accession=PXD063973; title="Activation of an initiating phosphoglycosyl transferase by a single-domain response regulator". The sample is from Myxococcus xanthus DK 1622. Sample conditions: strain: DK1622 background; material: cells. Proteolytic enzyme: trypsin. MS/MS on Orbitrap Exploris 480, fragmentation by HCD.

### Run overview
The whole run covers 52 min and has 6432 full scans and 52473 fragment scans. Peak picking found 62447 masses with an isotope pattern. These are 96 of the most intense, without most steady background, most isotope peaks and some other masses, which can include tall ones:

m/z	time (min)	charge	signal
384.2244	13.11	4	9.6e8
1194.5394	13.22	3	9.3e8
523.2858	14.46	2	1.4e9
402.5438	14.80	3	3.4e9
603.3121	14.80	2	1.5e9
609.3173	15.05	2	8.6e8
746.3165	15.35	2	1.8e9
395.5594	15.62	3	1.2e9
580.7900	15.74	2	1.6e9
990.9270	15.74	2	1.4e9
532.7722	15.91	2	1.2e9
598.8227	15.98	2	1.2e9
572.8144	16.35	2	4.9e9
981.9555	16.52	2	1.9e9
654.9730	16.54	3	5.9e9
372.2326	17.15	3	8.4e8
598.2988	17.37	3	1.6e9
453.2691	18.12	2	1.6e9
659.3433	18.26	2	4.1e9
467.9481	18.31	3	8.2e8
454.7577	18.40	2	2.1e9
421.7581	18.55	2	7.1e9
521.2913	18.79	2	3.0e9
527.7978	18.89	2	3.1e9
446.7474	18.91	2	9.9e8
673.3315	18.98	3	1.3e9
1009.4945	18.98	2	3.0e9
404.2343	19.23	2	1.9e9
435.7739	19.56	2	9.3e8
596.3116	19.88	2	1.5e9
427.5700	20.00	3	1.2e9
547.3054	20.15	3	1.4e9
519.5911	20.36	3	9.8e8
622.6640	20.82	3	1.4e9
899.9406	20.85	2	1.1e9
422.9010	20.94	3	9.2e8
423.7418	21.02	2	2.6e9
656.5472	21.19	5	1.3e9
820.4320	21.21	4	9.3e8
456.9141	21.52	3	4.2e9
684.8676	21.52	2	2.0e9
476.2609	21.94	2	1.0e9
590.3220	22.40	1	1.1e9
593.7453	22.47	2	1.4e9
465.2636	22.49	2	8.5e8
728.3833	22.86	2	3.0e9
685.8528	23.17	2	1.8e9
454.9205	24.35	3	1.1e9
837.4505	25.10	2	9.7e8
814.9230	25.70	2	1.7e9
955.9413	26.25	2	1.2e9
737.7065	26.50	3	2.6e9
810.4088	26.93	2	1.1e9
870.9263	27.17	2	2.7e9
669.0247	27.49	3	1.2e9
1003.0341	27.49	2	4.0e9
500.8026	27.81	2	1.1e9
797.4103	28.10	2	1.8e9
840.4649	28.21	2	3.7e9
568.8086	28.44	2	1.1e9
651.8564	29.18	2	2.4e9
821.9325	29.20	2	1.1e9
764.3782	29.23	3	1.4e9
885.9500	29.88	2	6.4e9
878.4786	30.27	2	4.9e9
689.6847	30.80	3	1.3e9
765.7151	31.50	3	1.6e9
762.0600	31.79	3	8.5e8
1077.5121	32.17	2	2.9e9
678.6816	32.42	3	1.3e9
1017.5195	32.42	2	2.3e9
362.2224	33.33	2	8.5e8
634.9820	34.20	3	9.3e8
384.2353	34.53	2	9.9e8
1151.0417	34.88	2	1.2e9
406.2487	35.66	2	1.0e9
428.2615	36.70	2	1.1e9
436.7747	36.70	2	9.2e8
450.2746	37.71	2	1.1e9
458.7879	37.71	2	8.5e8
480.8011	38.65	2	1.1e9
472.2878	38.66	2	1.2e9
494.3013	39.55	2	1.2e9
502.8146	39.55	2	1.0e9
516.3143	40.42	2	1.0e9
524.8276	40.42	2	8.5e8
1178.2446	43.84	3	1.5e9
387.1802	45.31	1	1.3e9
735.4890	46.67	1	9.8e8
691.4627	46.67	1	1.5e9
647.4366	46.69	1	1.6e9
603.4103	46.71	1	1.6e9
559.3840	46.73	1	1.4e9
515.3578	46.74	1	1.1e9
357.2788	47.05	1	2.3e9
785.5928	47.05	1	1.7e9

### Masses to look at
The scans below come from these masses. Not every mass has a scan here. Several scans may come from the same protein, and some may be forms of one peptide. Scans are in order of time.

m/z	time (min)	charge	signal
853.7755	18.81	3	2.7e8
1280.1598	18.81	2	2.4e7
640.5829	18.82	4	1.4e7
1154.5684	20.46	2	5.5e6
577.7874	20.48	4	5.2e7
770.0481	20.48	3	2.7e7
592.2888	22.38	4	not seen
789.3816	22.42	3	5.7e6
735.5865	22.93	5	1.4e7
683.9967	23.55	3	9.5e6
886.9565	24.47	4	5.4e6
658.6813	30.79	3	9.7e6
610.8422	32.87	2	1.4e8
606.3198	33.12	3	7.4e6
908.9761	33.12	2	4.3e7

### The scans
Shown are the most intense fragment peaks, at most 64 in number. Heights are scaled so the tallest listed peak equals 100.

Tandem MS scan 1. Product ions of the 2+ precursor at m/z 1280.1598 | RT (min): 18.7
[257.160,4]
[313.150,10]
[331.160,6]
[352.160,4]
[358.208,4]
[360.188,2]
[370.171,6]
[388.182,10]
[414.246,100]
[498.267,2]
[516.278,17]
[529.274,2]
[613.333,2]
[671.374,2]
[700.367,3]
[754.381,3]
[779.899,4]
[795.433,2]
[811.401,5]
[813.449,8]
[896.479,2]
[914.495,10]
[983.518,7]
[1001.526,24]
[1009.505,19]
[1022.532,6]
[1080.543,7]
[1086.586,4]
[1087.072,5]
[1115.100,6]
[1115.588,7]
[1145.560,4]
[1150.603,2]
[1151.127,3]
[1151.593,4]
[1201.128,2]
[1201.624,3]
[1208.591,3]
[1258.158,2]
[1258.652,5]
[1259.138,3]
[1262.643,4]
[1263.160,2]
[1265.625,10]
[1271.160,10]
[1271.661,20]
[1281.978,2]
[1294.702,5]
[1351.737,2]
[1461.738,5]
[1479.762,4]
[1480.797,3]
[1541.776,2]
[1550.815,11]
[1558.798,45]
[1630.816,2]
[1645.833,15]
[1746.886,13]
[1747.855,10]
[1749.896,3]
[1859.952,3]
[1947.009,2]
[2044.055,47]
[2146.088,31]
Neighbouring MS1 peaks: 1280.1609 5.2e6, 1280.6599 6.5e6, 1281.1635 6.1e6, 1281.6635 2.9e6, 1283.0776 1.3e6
Identified fragments: 414.246 = y4, 529.274 = y5 +D, 754.381 = y7 +PQ, 811.401 = y8 +G, 1009.505 = y10 +PT, 1080.543 = y11 +A, 1151.593 = y12 +A, 1208.591 = y13 +G, 1265.625 = y14 +G, 1461.738 = y16 +PV, 1558.798 = y17 +P, 779.899 = y17^2, 1645.833 = y18 +S, 1746.886 = y19 +T, 1859.952 = y20 +L, 1947.009 = y21 +S, 2044.055 = y22 +P, 1022.532 = y22^2, 1086.586 = y23^2 +K, 1115.100 = y24^2 +G, 1150.603 = y25^2 +A, 1201.128 = y26^2 +T, 331.160 = b4, 388.182 = b5 +G, 516.278 = b6 +K, 613.333 = b7 +P, 700.367 = b8 +S, 813.449 = b9 +L, 914.495 = b10 +T, 1001.526 = b11 +S, 1294.702 = b14 +PPV, 1351.737 = b15 +G, 1479.762 = b17 +GA, 1550.815 = b18 +A, 2146.088 = b24, 1541.776 = y17-17, 313.150 = b4-18, 370.171 = b5-18, 498.267 = b6-18, 795.433 = b9-18, 896.479 = b10-18, 983.518 = b11-18, 1630.816 = b19-17, 360.188 = a5, 1271.160 = prec-18^2, 1271.661 = prec-17^2, 257.160 = internal AGK, 358.208 = internal TAGK, 1201.624 = y26^2 13C
Candidate: ASTAGKPSLTSPPVGGAAPTGPQDPAAR (99%)
Protein: Uncharacterized protein (MXAN_7390, Q1CVS6)

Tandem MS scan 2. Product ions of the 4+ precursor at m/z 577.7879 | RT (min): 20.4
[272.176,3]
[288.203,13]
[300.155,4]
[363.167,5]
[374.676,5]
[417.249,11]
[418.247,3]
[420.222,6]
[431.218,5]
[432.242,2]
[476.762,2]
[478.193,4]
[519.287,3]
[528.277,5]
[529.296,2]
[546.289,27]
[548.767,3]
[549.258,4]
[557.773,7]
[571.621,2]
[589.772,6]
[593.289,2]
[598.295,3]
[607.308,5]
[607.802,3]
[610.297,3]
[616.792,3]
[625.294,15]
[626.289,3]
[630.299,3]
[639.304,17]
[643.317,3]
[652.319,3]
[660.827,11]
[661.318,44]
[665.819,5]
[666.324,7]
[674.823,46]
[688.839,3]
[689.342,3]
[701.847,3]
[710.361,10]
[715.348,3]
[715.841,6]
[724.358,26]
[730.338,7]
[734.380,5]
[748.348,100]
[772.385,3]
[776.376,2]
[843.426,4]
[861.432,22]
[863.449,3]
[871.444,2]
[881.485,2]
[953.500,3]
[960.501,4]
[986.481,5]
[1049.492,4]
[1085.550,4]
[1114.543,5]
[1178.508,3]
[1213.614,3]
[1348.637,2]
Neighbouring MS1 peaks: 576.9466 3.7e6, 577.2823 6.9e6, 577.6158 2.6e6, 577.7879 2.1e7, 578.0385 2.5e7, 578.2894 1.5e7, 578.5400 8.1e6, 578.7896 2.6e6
Identified fragments: 288.203 = y2 +LR, 417.249 = y3 +E, 546.289 = y4 +E, 661.318 = y5 +D, 748.348 = y6 +S, 374.676 = y6^2, 861.432 = y7 +I, 431.218 = y7^2, 960.501 = y8 +V, 363.167 = b3 +YAQ, 478.193 = b4 +D, 1049.492 = b9, 589.772 = b10^2 +E, 639.304 = b11^2 +V, 1348.637 = b12 +A, 674.823 = b12^2, 724.358 = b13^2 +V, 528.277 = y4-18, 730.338 = y6-18, 843.426 = y7-18, 630.299 = b11-18^2, 665.819 = b12-18^2, 715.348 = b13-18^2, 715.841 = b13-17^2, 772.385 = b14-17^2, 300.155 = internal AEV, 666.324 = b12-18^2 13C
Candidate: YAQDKDKEAEVAVISDEELR (99%)
Protein: Uncharacterized protein (MXAN_7390, Q1CVS6)

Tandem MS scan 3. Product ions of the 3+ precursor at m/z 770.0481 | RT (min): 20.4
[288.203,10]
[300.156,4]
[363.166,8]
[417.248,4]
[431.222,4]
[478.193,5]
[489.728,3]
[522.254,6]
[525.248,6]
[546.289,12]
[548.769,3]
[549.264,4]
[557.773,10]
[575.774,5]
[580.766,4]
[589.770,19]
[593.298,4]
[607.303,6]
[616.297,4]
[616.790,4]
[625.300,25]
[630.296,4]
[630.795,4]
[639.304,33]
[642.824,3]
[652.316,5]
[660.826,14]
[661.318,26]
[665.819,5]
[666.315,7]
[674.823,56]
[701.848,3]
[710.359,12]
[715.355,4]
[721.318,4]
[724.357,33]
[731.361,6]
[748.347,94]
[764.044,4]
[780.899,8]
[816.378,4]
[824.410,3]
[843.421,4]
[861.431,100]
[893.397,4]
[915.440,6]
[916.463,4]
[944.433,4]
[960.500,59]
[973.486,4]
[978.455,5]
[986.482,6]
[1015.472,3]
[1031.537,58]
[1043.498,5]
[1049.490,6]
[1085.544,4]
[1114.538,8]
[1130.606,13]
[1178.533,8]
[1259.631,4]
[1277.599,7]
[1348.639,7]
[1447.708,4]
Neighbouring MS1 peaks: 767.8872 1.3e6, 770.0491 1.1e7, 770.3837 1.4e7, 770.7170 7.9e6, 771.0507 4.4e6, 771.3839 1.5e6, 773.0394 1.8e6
The same neutral mass as scan 2, at another charge and at about the same time. Recurring here: that scan's y2, y3, y4, y5, y6, y7, y7^2 and y8.
Identified fragments: 288.203 = y2 +LR, 417.248 = y3 +E, 546.289 = y4 +E, 661.318 = y5 +D, 748.347 = y6 +S, 861.431 = y7 +I, 431.222 = y7^2, 960.500 = y8 +V, 1031.537 = y9 +A, 1130.606 = y10 +V, 973.486 = y17^2, 363.166 = b3 +YAQ, 478.193 = b4 +D, 721.318 = b6 +KD, 978.455 = b8 +KE, 489.728 = b8^2, 1049.490 = b9 +A, 525.248 = b9^2, 1178.533 = b10 +E, 589.770 = b10^2, 1277.599 = b11 +V, 639.304 = b11^2, 1348.639 = b12 +A, 674.823 = b12^2, 1447.708 = b13 +V, 724.357 = b13^2, 780.899 = b14^2 +I, 824.410 = b15^2 +S, 843.421 = y7-18, 580.766 = b10-18^2, 630.296 = b11-18^2, 630.795 = b11-17^2, 665.819 = b12-18^2, 666.315 = b12-17^2, 715.355 = b13-18^2, 764.044 = prec-18^3, 300.156 = internal AEV
Candidate: YAQDKDKEAEVAVISDEELR (99%)
Protein: Uncharacterized protein (MXAN_7390, Q1CVS6)

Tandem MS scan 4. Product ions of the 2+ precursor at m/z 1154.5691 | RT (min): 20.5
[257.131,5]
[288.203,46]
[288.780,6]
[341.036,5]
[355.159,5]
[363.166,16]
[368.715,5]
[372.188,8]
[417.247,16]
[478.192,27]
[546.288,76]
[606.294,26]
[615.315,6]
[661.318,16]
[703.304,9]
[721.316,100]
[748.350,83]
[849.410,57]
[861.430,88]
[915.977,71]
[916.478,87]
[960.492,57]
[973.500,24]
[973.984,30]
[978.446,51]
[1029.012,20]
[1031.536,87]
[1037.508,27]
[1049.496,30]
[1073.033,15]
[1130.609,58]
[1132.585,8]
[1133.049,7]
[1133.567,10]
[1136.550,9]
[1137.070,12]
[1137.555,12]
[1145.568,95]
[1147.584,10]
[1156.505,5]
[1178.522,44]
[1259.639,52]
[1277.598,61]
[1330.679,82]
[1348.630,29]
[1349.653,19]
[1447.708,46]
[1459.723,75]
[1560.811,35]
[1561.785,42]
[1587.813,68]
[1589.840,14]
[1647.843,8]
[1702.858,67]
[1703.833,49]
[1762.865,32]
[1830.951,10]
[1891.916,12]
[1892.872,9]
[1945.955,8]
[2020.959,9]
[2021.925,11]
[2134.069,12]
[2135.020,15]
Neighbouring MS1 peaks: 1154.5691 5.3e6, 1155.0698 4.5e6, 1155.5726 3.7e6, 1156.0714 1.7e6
Same neutral mass as scan 2, at another charge and at about the same time. Shared peaks include scan 2's b12, y2, y3, y4, y5, y6, y7 and y8.
Identified fragments: 288.203 = y2 +LR, 417.247 = y3 +E, 546.288 = y4 +E, 661.318 = y5 +D, 748.350 = y6 +S, 861.430 = y7 +I, 960.492 = y8 +V, 1031.536 = y9 +A, 1130.609 = y10 +V, 1259.639 = y11 +E, 1330.679 = y12 +A, 1459.723 = y13 +E, 1587.813 = y14 +K, 1702.858 = y15 +D, 1830.951 = y16 +K, 915.977 = y16^2, 1945.955 = y17 +D, 973.500 = y17^2, 1037.508 = y18^2 +Q, 1073.033 = y19^2 +A, 363.166 = b3 +YAQ, 478.192 = b4 +D, 606.294 = b5 +K, 721.316 = b6 +D, 849.410 = b7 +K, 978.446 = b8 +E, 1049.496 = b9 +A, 1178.522 = b10 +E, 1277.598 = b11 +V, 1348.630 = b12 +A, 1447.708 = b13 +V, 1560.811 = b14 +I, 1647.843 = b15 +S, 1762.865 = b16 +D, 1891.916 = b17 +E, 2020.959 = b18 +E, 1029.012 = y18-17^2, 703.304 = b6-18, 1145.568 = prec-18^2, 372.188 = internal QDK, 916.478 = y16^2 13C
Candidate: YAQDKDKEAEVAVISDEELR (99%)
Protein: Uncharacterized protein (MXAN_7390, Q1CVS6)

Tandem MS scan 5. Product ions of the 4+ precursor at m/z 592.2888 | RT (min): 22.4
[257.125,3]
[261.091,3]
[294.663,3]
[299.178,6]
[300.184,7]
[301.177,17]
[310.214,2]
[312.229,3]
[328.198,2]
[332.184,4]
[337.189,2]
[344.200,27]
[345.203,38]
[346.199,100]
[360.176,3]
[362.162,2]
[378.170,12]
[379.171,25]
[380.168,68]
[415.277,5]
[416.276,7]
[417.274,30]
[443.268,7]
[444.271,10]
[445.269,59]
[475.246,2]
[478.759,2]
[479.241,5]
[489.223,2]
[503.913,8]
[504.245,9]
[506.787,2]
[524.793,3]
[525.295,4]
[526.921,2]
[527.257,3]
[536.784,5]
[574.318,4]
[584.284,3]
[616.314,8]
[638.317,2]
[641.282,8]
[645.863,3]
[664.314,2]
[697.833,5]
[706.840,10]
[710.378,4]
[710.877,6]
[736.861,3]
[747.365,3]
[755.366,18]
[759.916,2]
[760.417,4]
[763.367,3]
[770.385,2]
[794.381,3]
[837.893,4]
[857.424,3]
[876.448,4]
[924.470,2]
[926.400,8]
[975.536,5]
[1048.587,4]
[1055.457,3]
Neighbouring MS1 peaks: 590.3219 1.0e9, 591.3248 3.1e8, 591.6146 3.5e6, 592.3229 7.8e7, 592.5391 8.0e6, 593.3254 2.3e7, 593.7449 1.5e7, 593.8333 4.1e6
Identified fragments: 638.317 = y5, 924.470 = y8 +ASK, 527.257 = y9^2 +E, 706.840 = y12^2 +PDF, 755.366 = y13^2 +P, 503.913 = y13^3, 584.284 = y16^3 +PGS, 616.314 = b6, 770.385 = b8 +PG, 857.424 = b9 +S, 697.833 = y12-18^2, 504.245 = y13^3 13C
Candidate: GMKGELPGSPPDFEASKFTQDK (90%)
Protein: Uncharacterized protein (MXAN_7390, Q1CVS6)

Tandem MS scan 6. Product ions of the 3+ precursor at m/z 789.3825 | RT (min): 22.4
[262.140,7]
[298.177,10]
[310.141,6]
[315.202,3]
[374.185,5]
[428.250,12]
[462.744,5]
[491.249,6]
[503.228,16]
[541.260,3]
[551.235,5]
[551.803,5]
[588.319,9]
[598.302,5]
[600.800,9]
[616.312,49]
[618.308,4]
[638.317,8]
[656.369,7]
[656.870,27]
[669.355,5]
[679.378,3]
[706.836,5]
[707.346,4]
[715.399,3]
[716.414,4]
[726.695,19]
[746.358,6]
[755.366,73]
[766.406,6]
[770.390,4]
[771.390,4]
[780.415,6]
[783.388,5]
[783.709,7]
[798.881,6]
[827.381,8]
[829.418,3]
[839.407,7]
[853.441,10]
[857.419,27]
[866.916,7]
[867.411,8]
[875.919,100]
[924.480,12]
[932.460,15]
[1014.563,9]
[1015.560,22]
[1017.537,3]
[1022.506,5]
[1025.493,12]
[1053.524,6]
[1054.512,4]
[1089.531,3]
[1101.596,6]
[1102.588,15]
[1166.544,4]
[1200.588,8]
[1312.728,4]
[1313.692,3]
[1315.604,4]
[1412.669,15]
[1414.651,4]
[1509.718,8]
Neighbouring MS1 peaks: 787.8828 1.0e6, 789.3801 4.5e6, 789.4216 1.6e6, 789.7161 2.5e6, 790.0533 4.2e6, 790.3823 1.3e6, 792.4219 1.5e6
Same neutral mass as scan 5, in a different charge state and at about the same time. Recurring here: that scan's b6, b8, b9, y5, y8, y12^2 and y13^2.
Identified fragments: 262.140 = y2 +DK, 491.249 = y4 +TQ, 638.317 = y5 +F, 766.406 = y6 +K, 853.441 = y7 +S, 924.480 = y8 +A, 462.744 = y8^2, 1053.524 = y9 +E, 1200.588 = y10 +F, 600.800 = y10^2, 1315.604 = y11 +D, 1412.669 = y12 +P, 706.836 = y12^2, 1509.718 = y13 +P, 755.366 = y13^2, 798.881 = y14^2 +S, 827.381 = y15^2 +G, 875.919 = y16^2 +P, 932.460 = y17^2 +L, 1025.493 = y19^2 +GE, 1089.531 = y20^2 +K, 726.695 = y20^3, 374.185 = b4, 503.228 = b5 +E, 616.312 = b6 +L, 770.390 = b8 +PG, 857.419 = b9 +S, 1166.544 = b12 +PPD, 746.358 = y13-18^2, 866.916 = y16-18^2, 867.411 = y16-17^2, 598.302 = b6-18, 839.407 = b9-18, 588.319 = a6, 783.388 = prec-18^3, 783.709 = prec-17^3, 310.141 = internal PPD, 428.250 = internal KGEL
Candidate: GMKGELPGSPPDFEASKFTQDK (99%)
Protein: Uncharacterized protein (MXAN_7390, Q1CVS6)

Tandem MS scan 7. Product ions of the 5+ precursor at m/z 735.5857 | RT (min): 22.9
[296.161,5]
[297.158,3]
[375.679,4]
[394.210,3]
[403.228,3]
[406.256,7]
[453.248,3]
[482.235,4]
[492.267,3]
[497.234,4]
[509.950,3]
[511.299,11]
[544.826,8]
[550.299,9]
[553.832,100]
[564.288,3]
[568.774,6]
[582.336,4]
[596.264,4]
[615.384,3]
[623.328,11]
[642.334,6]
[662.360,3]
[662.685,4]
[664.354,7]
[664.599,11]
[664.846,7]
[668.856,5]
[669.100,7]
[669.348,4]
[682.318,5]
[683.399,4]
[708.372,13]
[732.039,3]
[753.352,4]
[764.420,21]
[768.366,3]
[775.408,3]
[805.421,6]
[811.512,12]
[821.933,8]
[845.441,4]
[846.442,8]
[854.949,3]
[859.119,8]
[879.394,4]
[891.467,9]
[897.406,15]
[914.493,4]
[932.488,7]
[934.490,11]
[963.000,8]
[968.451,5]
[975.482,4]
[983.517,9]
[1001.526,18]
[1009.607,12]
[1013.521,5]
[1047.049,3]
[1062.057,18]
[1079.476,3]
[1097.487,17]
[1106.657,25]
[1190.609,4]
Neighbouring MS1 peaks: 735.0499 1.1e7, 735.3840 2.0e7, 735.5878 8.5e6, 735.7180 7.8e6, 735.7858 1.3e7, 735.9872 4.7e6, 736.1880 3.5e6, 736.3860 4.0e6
Identified fragments: 764.420 = y13^2, 509.950 = y13^3, 821.933 = y14^2 +D, 934.490 = y16^2 +PQ, 623.328 = y16^3, 963.000 = y17^2 +G, 642.334 = y17^3, 1013.521 = y18^2 +T, 1062.057 = y19^2 +P, 708.372 = y19^3, 859.119 = y25^3, 891.467 = y26^3 +P, 914.493 = b10, 1001.526 = b11 +S, 983.517 = b11-18, 492.267 = b11-18^2, 297.158 = internal GAAP, 453.248 = internal PVGGAA, 596.264 = internal PTGPQD
Candidate: ASTAGKPSLTSPPVGGAAPTGPQDPAARQELMDQLKK with an M+1 precursor (90%)
Protein: Uncharacterized protein (MXAN_7390, Q1CVS6)

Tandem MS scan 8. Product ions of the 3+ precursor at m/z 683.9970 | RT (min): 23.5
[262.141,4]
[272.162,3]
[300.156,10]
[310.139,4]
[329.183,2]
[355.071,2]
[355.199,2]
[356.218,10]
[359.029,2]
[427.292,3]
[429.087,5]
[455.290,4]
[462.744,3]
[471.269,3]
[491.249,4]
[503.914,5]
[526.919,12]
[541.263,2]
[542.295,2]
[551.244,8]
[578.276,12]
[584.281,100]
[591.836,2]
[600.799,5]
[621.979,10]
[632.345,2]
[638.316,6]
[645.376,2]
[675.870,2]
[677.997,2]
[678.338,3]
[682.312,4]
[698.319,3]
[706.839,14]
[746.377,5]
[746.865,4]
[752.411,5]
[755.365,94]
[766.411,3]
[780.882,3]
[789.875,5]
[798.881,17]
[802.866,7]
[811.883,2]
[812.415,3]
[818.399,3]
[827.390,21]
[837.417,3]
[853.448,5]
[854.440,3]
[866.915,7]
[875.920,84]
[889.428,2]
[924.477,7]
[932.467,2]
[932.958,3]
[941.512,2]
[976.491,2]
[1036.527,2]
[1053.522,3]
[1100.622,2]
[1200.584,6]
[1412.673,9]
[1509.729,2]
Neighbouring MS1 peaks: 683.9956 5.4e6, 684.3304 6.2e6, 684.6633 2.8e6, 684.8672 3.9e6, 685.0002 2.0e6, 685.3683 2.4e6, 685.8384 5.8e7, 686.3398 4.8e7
Relative to scan 6, this peptide measures about 316.16 Da lighter. The peaks in common include that scan's y10, y10^2, y13, y13^2, y14^2, y15^2, y16^2 and y17^2. Moved by the same mass: that scan's b6 to 300.156 (b3 here), b9 to 541.263 (b6 here).
Identified fragments: 262.141 = y2 +DK, 491.249 = y4 +TQ, 766.411 = y6 +KF, 853.448 = y7 +S, 924.477 = y8 +A, 462.744 = y8^2, 1053.522 = y9 +E, 1200.584 = y10 +F, 600.799 = y10^2, 1509.729 = y13 +PPD, 755.365 = y13^2, 798.881 = y14^2 +S, 827.390 = y15^2 +G, 875.920 = y16^2 +P, 584.281 = y16^3, 932.467 = y17^2 +L, 621.979 = y17^3, 300.156 = b3 +GEL, 541.263 = b6 +PGS, 638.316 = b7 +P, 1412.673 = b14, 706.839 = b14^2, 789.875 = y14-18^2, 866.915 = y16-18^2, 698.319 = b14-17^2, 272.162 = a3, 677.997 = prec-18^3, 310.139 = internal PPD, 355.199 = internal LPGS, 551.244 = internal PGSPPD, 678.338 = prec-18^3 13C
Candidate: GELPGSPPDFEASKFTQDK (99%)
Protein: Uncharacterized protein (MXAN_7390, Q1CVS6)

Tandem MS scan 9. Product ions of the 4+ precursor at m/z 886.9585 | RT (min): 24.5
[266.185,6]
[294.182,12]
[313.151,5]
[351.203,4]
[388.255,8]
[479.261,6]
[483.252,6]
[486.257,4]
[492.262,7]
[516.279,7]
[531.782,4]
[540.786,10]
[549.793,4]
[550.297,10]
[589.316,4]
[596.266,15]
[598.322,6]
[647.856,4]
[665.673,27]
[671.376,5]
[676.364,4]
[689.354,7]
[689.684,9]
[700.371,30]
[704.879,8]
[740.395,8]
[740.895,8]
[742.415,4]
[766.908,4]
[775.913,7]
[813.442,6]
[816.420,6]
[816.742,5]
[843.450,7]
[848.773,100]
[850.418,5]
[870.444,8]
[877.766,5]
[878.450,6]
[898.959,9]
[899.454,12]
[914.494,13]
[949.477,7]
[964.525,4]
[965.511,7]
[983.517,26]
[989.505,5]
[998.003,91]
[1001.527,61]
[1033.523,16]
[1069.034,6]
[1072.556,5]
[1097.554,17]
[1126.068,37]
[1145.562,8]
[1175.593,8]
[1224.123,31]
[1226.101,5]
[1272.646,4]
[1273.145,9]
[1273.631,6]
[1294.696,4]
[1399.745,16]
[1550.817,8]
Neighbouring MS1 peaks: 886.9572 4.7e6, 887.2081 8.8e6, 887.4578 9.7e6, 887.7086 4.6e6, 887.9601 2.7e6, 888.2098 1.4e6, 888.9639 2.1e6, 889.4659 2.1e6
Compared with scan 1, the neutral mass is about 985.50 Da heavier. Shared peaks include scan 1's b6, b8, b9, b10, b11, b14 and b18. Moved by the same mass, divided by the ion's charge: that scan's y4 to 1399.745 (y12 here), y17^2 to 1272.646 (y25^2 here).
Identified fragments: 388.255 = y3 +QLK, 1399.745 = y12, 870.444 = y15^2 +PQD, 898.959 = y16^2 +G, 949.477 = y17^2 +T, 998.003 = y18^2 +P, 665.673 = y18^3, 1033.523 = y19^2 +A, 689.354 = y19^3, 1069.034 = y20^2 +A, 1097.554 = y21^2 +G, 1126.068 = y22^2 +G, 1175.593 = y23^2 +V, 1224.123 = y24^2 +P, 816.420 = y24^3, 1272.646 = y25^2 +P, 848.773 = y25^3, 516.279 = b6, 700.371 = b8 +PS, 813.442 = b9 +L, 914.494 = b10 +T, 1001.527 = b11 +S, 549.793 = b12^2 +P, 598.322 = b13^2 +P, 1294.696 = b14 +V, 647.856 = b14^2, 676.364 = b15^2 +G, 704.879 = b16^2 +G, 740.395 = b17^2 +A, 1550.817 = b18 +A, 775.913 = b18^2, 486.257 = y4-17, 313.151 = b4-18, 983.517 = b11-18, 492.262 = b11-18^2, 540.786 = b12-18^2, 589.316 = b13-18^2, 766.908 = b18-18^2, 294.182 = internal PPV, 351.203 = internal PPVG, 479.261 = internal PPVGGA, 596.266 = internal PTGPQD, 689.684 = y19^3 13C, 740.895 = b17^2 13C, 899.454 = y16^2 13C, 1273.145 = y25^2 13C
Candidate: ASTAGKPSLTSPPVGGAAPTGPQDPAARQELMDQLK (90%)
Protein: Uncharacterized protein (MXAN_7390, Q1CVS6)

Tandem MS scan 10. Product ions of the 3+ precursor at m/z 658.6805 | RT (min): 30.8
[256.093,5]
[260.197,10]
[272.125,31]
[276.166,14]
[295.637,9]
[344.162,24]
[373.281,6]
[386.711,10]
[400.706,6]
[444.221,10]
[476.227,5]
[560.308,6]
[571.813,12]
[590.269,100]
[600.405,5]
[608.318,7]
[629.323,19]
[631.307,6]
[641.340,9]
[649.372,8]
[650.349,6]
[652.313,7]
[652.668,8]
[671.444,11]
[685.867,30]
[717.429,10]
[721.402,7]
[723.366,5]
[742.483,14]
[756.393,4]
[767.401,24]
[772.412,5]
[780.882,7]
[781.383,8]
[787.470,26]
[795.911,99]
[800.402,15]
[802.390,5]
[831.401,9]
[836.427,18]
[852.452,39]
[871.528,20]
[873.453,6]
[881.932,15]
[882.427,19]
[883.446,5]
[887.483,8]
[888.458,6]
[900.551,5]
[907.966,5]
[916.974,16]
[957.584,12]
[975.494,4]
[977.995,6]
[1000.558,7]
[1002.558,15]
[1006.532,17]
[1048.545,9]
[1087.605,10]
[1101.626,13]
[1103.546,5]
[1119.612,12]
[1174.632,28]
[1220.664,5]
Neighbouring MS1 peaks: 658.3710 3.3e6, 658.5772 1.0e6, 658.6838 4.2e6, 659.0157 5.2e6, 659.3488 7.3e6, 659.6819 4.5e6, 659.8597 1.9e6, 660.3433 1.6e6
Identified fragments: 260.197 = y2 +IK, 373.281 = y3 +L, 600.405 = y5 +NI, 671.444 = y6 +A, 742.483 = y7 +A, 871.528 = y8 +E, 1000.558 = y9 +E, 1087.605 = y10 +S, 1174.632 = y11 +S, 476.227 = b4, 590.269 = b5 +N, 295.637 = b5^2, 344.162 = b6^2 +P, 800.402 = b7 +L, 400.706 = b7^2, 444.221 = b8^2 +S, 772.412 = a7, 652.668 = prec-18^3, 272.125 = internal EAA
Candidate: RN[Deamidated]GFNPLSSEEAANILIK (95%)
Protein: Uncharacterized protein (MXAN_7390, Q1CVS6)

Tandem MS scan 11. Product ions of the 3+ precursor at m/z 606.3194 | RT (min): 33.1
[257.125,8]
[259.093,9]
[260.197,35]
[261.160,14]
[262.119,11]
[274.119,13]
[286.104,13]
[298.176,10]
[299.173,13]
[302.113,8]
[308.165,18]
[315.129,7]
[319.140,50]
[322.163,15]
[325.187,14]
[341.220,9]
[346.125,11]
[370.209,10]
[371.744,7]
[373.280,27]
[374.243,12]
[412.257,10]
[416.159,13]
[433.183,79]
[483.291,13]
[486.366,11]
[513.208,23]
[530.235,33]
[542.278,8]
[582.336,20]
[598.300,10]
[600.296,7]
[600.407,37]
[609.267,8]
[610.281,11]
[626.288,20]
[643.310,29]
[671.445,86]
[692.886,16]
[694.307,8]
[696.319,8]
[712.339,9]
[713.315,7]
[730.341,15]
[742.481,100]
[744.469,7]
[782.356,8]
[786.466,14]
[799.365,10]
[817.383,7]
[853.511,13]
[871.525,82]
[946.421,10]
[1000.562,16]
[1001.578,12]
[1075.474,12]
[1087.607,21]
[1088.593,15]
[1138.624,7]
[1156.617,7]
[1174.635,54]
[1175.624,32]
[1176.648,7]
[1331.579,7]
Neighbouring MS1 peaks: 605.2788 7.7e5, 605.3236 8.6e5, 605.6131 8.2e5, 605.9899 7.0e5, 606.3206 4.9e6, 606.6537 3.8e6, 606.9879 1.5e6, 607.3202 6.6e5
Relative to scan 10, this peptide measures about 157.08 Da lighter. Recurring here: that scan's y3, y5, y6, y7, y8, y9, y10 and y11. Moved by the same mass: that scan's b4 to 319.140 (b3 here), b5 to 433.183 (b4 here).
Identified fragments: 260.197 = y2 +IK, 373.280 = y3 +L, 486.366 = y4 +I, 600.407 = y5 +N, 671.445 = y6 +A, 742.481 = y7 +A, 371.744 = y7^2, 871.525 = y8 +E, 1000.562 = y9 +E, 1087.607 = y10 +S, 1174.635 = y11 +S, 692.886 = y13^2 +PL, 319.140 = b3 +NGF, 433.183 = b4 +N, 530.235 = b5 +P, 817.383 = b8 +LSS, 946.421 = b9 +E, 1075.474 = b10 +E, 1331.579 = b13 +AAN, 853.511 = y8-18, 1156.617 = y11-18, 302.113 = b3-17, 416.159 = b4-17, 513.208 = b5-17, 626.288 = b6-17, 712.339 = b7-18, 799.365 = b8-18, 257.125 = internal AAN, 259.093 = internal EE, 262.119 = internal FN, 298.176 = internal PLS, 299.173 = internal ANI, 325.187 = internal NPL, 341.220 = internal NIL, 346.125 = internal SEE, 370.209 = internal AANI, 412.257 = internal ANIL
Candidate: NGFNPLSSEEAANILIK (99%)
Protein: Uncharacterized protein (MXAN_7390, Q1CVS6)

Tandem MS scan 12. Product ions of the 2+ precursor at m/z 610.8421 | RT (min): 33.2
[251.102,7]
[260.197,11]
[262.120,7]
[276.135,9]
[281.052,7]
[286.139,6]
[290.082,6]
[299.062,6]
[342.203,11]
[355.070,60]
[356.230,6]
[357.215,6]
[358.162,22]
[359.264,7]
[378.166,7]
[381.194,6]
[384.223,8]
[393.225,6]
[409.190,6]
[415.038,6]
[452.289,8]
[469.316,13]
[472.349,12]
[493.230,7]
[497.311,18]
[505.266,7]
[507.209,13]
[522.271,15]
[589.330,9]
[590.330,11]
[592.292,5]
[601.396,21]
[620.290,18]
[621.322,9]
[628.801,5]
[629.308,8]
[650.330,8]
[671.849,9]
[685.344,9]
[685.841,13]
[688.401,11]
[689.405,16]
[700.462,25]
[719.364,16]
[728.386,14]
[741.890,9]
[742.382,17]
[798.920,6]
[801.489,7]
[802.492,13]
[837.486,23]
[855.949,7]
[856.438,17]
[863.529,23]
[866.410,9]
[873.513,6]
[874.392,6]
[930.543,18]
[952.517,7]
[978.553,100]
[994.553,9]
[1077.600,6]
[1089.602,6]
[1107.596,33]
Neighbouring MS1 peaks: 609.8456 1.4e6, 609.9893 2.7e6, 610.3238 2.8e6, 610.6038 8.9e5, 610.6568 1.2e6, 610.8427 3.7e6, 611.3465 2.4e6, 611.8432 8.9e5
Identified fragments: 260.197 = y2 +LK, 359.264 = y3 +V, 472.349 = y4 +L, 601.396 = y5 +E, 700.462 = y6 +V, 863.529 = y7 +Y, 978.553 = y8 +D, 1107.596 = y9 +E, 358.162 = b3 +LED, 620.290 = b5 +YV, 1089.602 = y9-18, 342.203 = internal VEL, 378.166 = internal DYV, 505.266 = internal YVEL, 507.209 = internal EDYV
Candidate: LEDYVELVLK (99%)
Protein: Uncharacterized protein (MXAN_7390, Q1CVS6)

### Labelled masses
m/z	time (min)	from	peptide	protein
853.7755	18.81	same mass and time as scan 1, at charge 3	ASTAGKPSLTSPPVGGAAPTGPQDPAAR	Uncharacterized protein (Q1CVS6)
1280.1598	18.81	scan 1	ASTAGKPSLTSPPVGGAAPTGPQDPAAR	Uncharacterized protein (Q1CVS6)
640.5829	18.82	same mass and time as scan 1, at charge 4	ASTAGKPSLTSPPVGGAAPTGPQDPAAR	Uncharacterized protein (Q1CVS6)
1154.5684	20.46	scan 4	YAQDKDKEAEVAVISDEELR	Uncharacterized protein (Q1CVS6)
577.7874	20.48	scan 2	YAQDKDKEAEVAVISDEELR	Uncharacterized protein (Q1CVS6)
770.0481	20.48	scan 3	YAQDKDKEAEVAVISDEELR	Uncharacterized protein (Q1CVS6)
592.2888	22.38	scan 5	GMKGELPGSPPDFEASKFTQDK	Uncharacterized protein (Q1CVS6)
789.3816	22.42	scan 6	GMKGELPGSPPDFEASKFTQDK	Uncharacterized protein (Q1CVS6)
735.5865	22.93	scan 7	ASTAGKPSLTSPPVGGAAPTGPQDPAARQELMDQLKK with an M+1 precursor	Uncharacterized protein (Q1CVS6)
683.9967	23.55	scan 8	GELPGSPPDFEASKFTQDK	Uncharacterized protein (Q1CVS6)
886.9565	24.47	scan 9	ASTAGKPSLTSPPVGGAAPTGPQDPAARQELMDQLK	Uncharacterized protein (Q1CVS6)
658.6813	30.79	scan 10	RN[Deamidated]GFNPLSSEEAANILIK	Uncharacterized protein (Q1CVS6)
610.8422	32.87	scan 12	LEDYVELVLK	Uncharacterized protein (Q1CVS6)
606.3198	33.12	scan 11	NGFNPLSSEEAANILIK	Uncharacterized protein (Q1CVS6)
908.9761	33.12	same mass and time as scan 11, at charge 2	NGFNPLSSEEAANILIK	Uncharacterized protein (Q1CVS6)

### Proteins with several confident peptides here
- Scans 1, 2, 3, 4, 5, 6, 7, 8, 9, 10, 11 and 12: 9 peptides of Uncharacterized protein (MXAN_7390, Q1CVS6). These scans cover residues 62-168 of its 176 residues.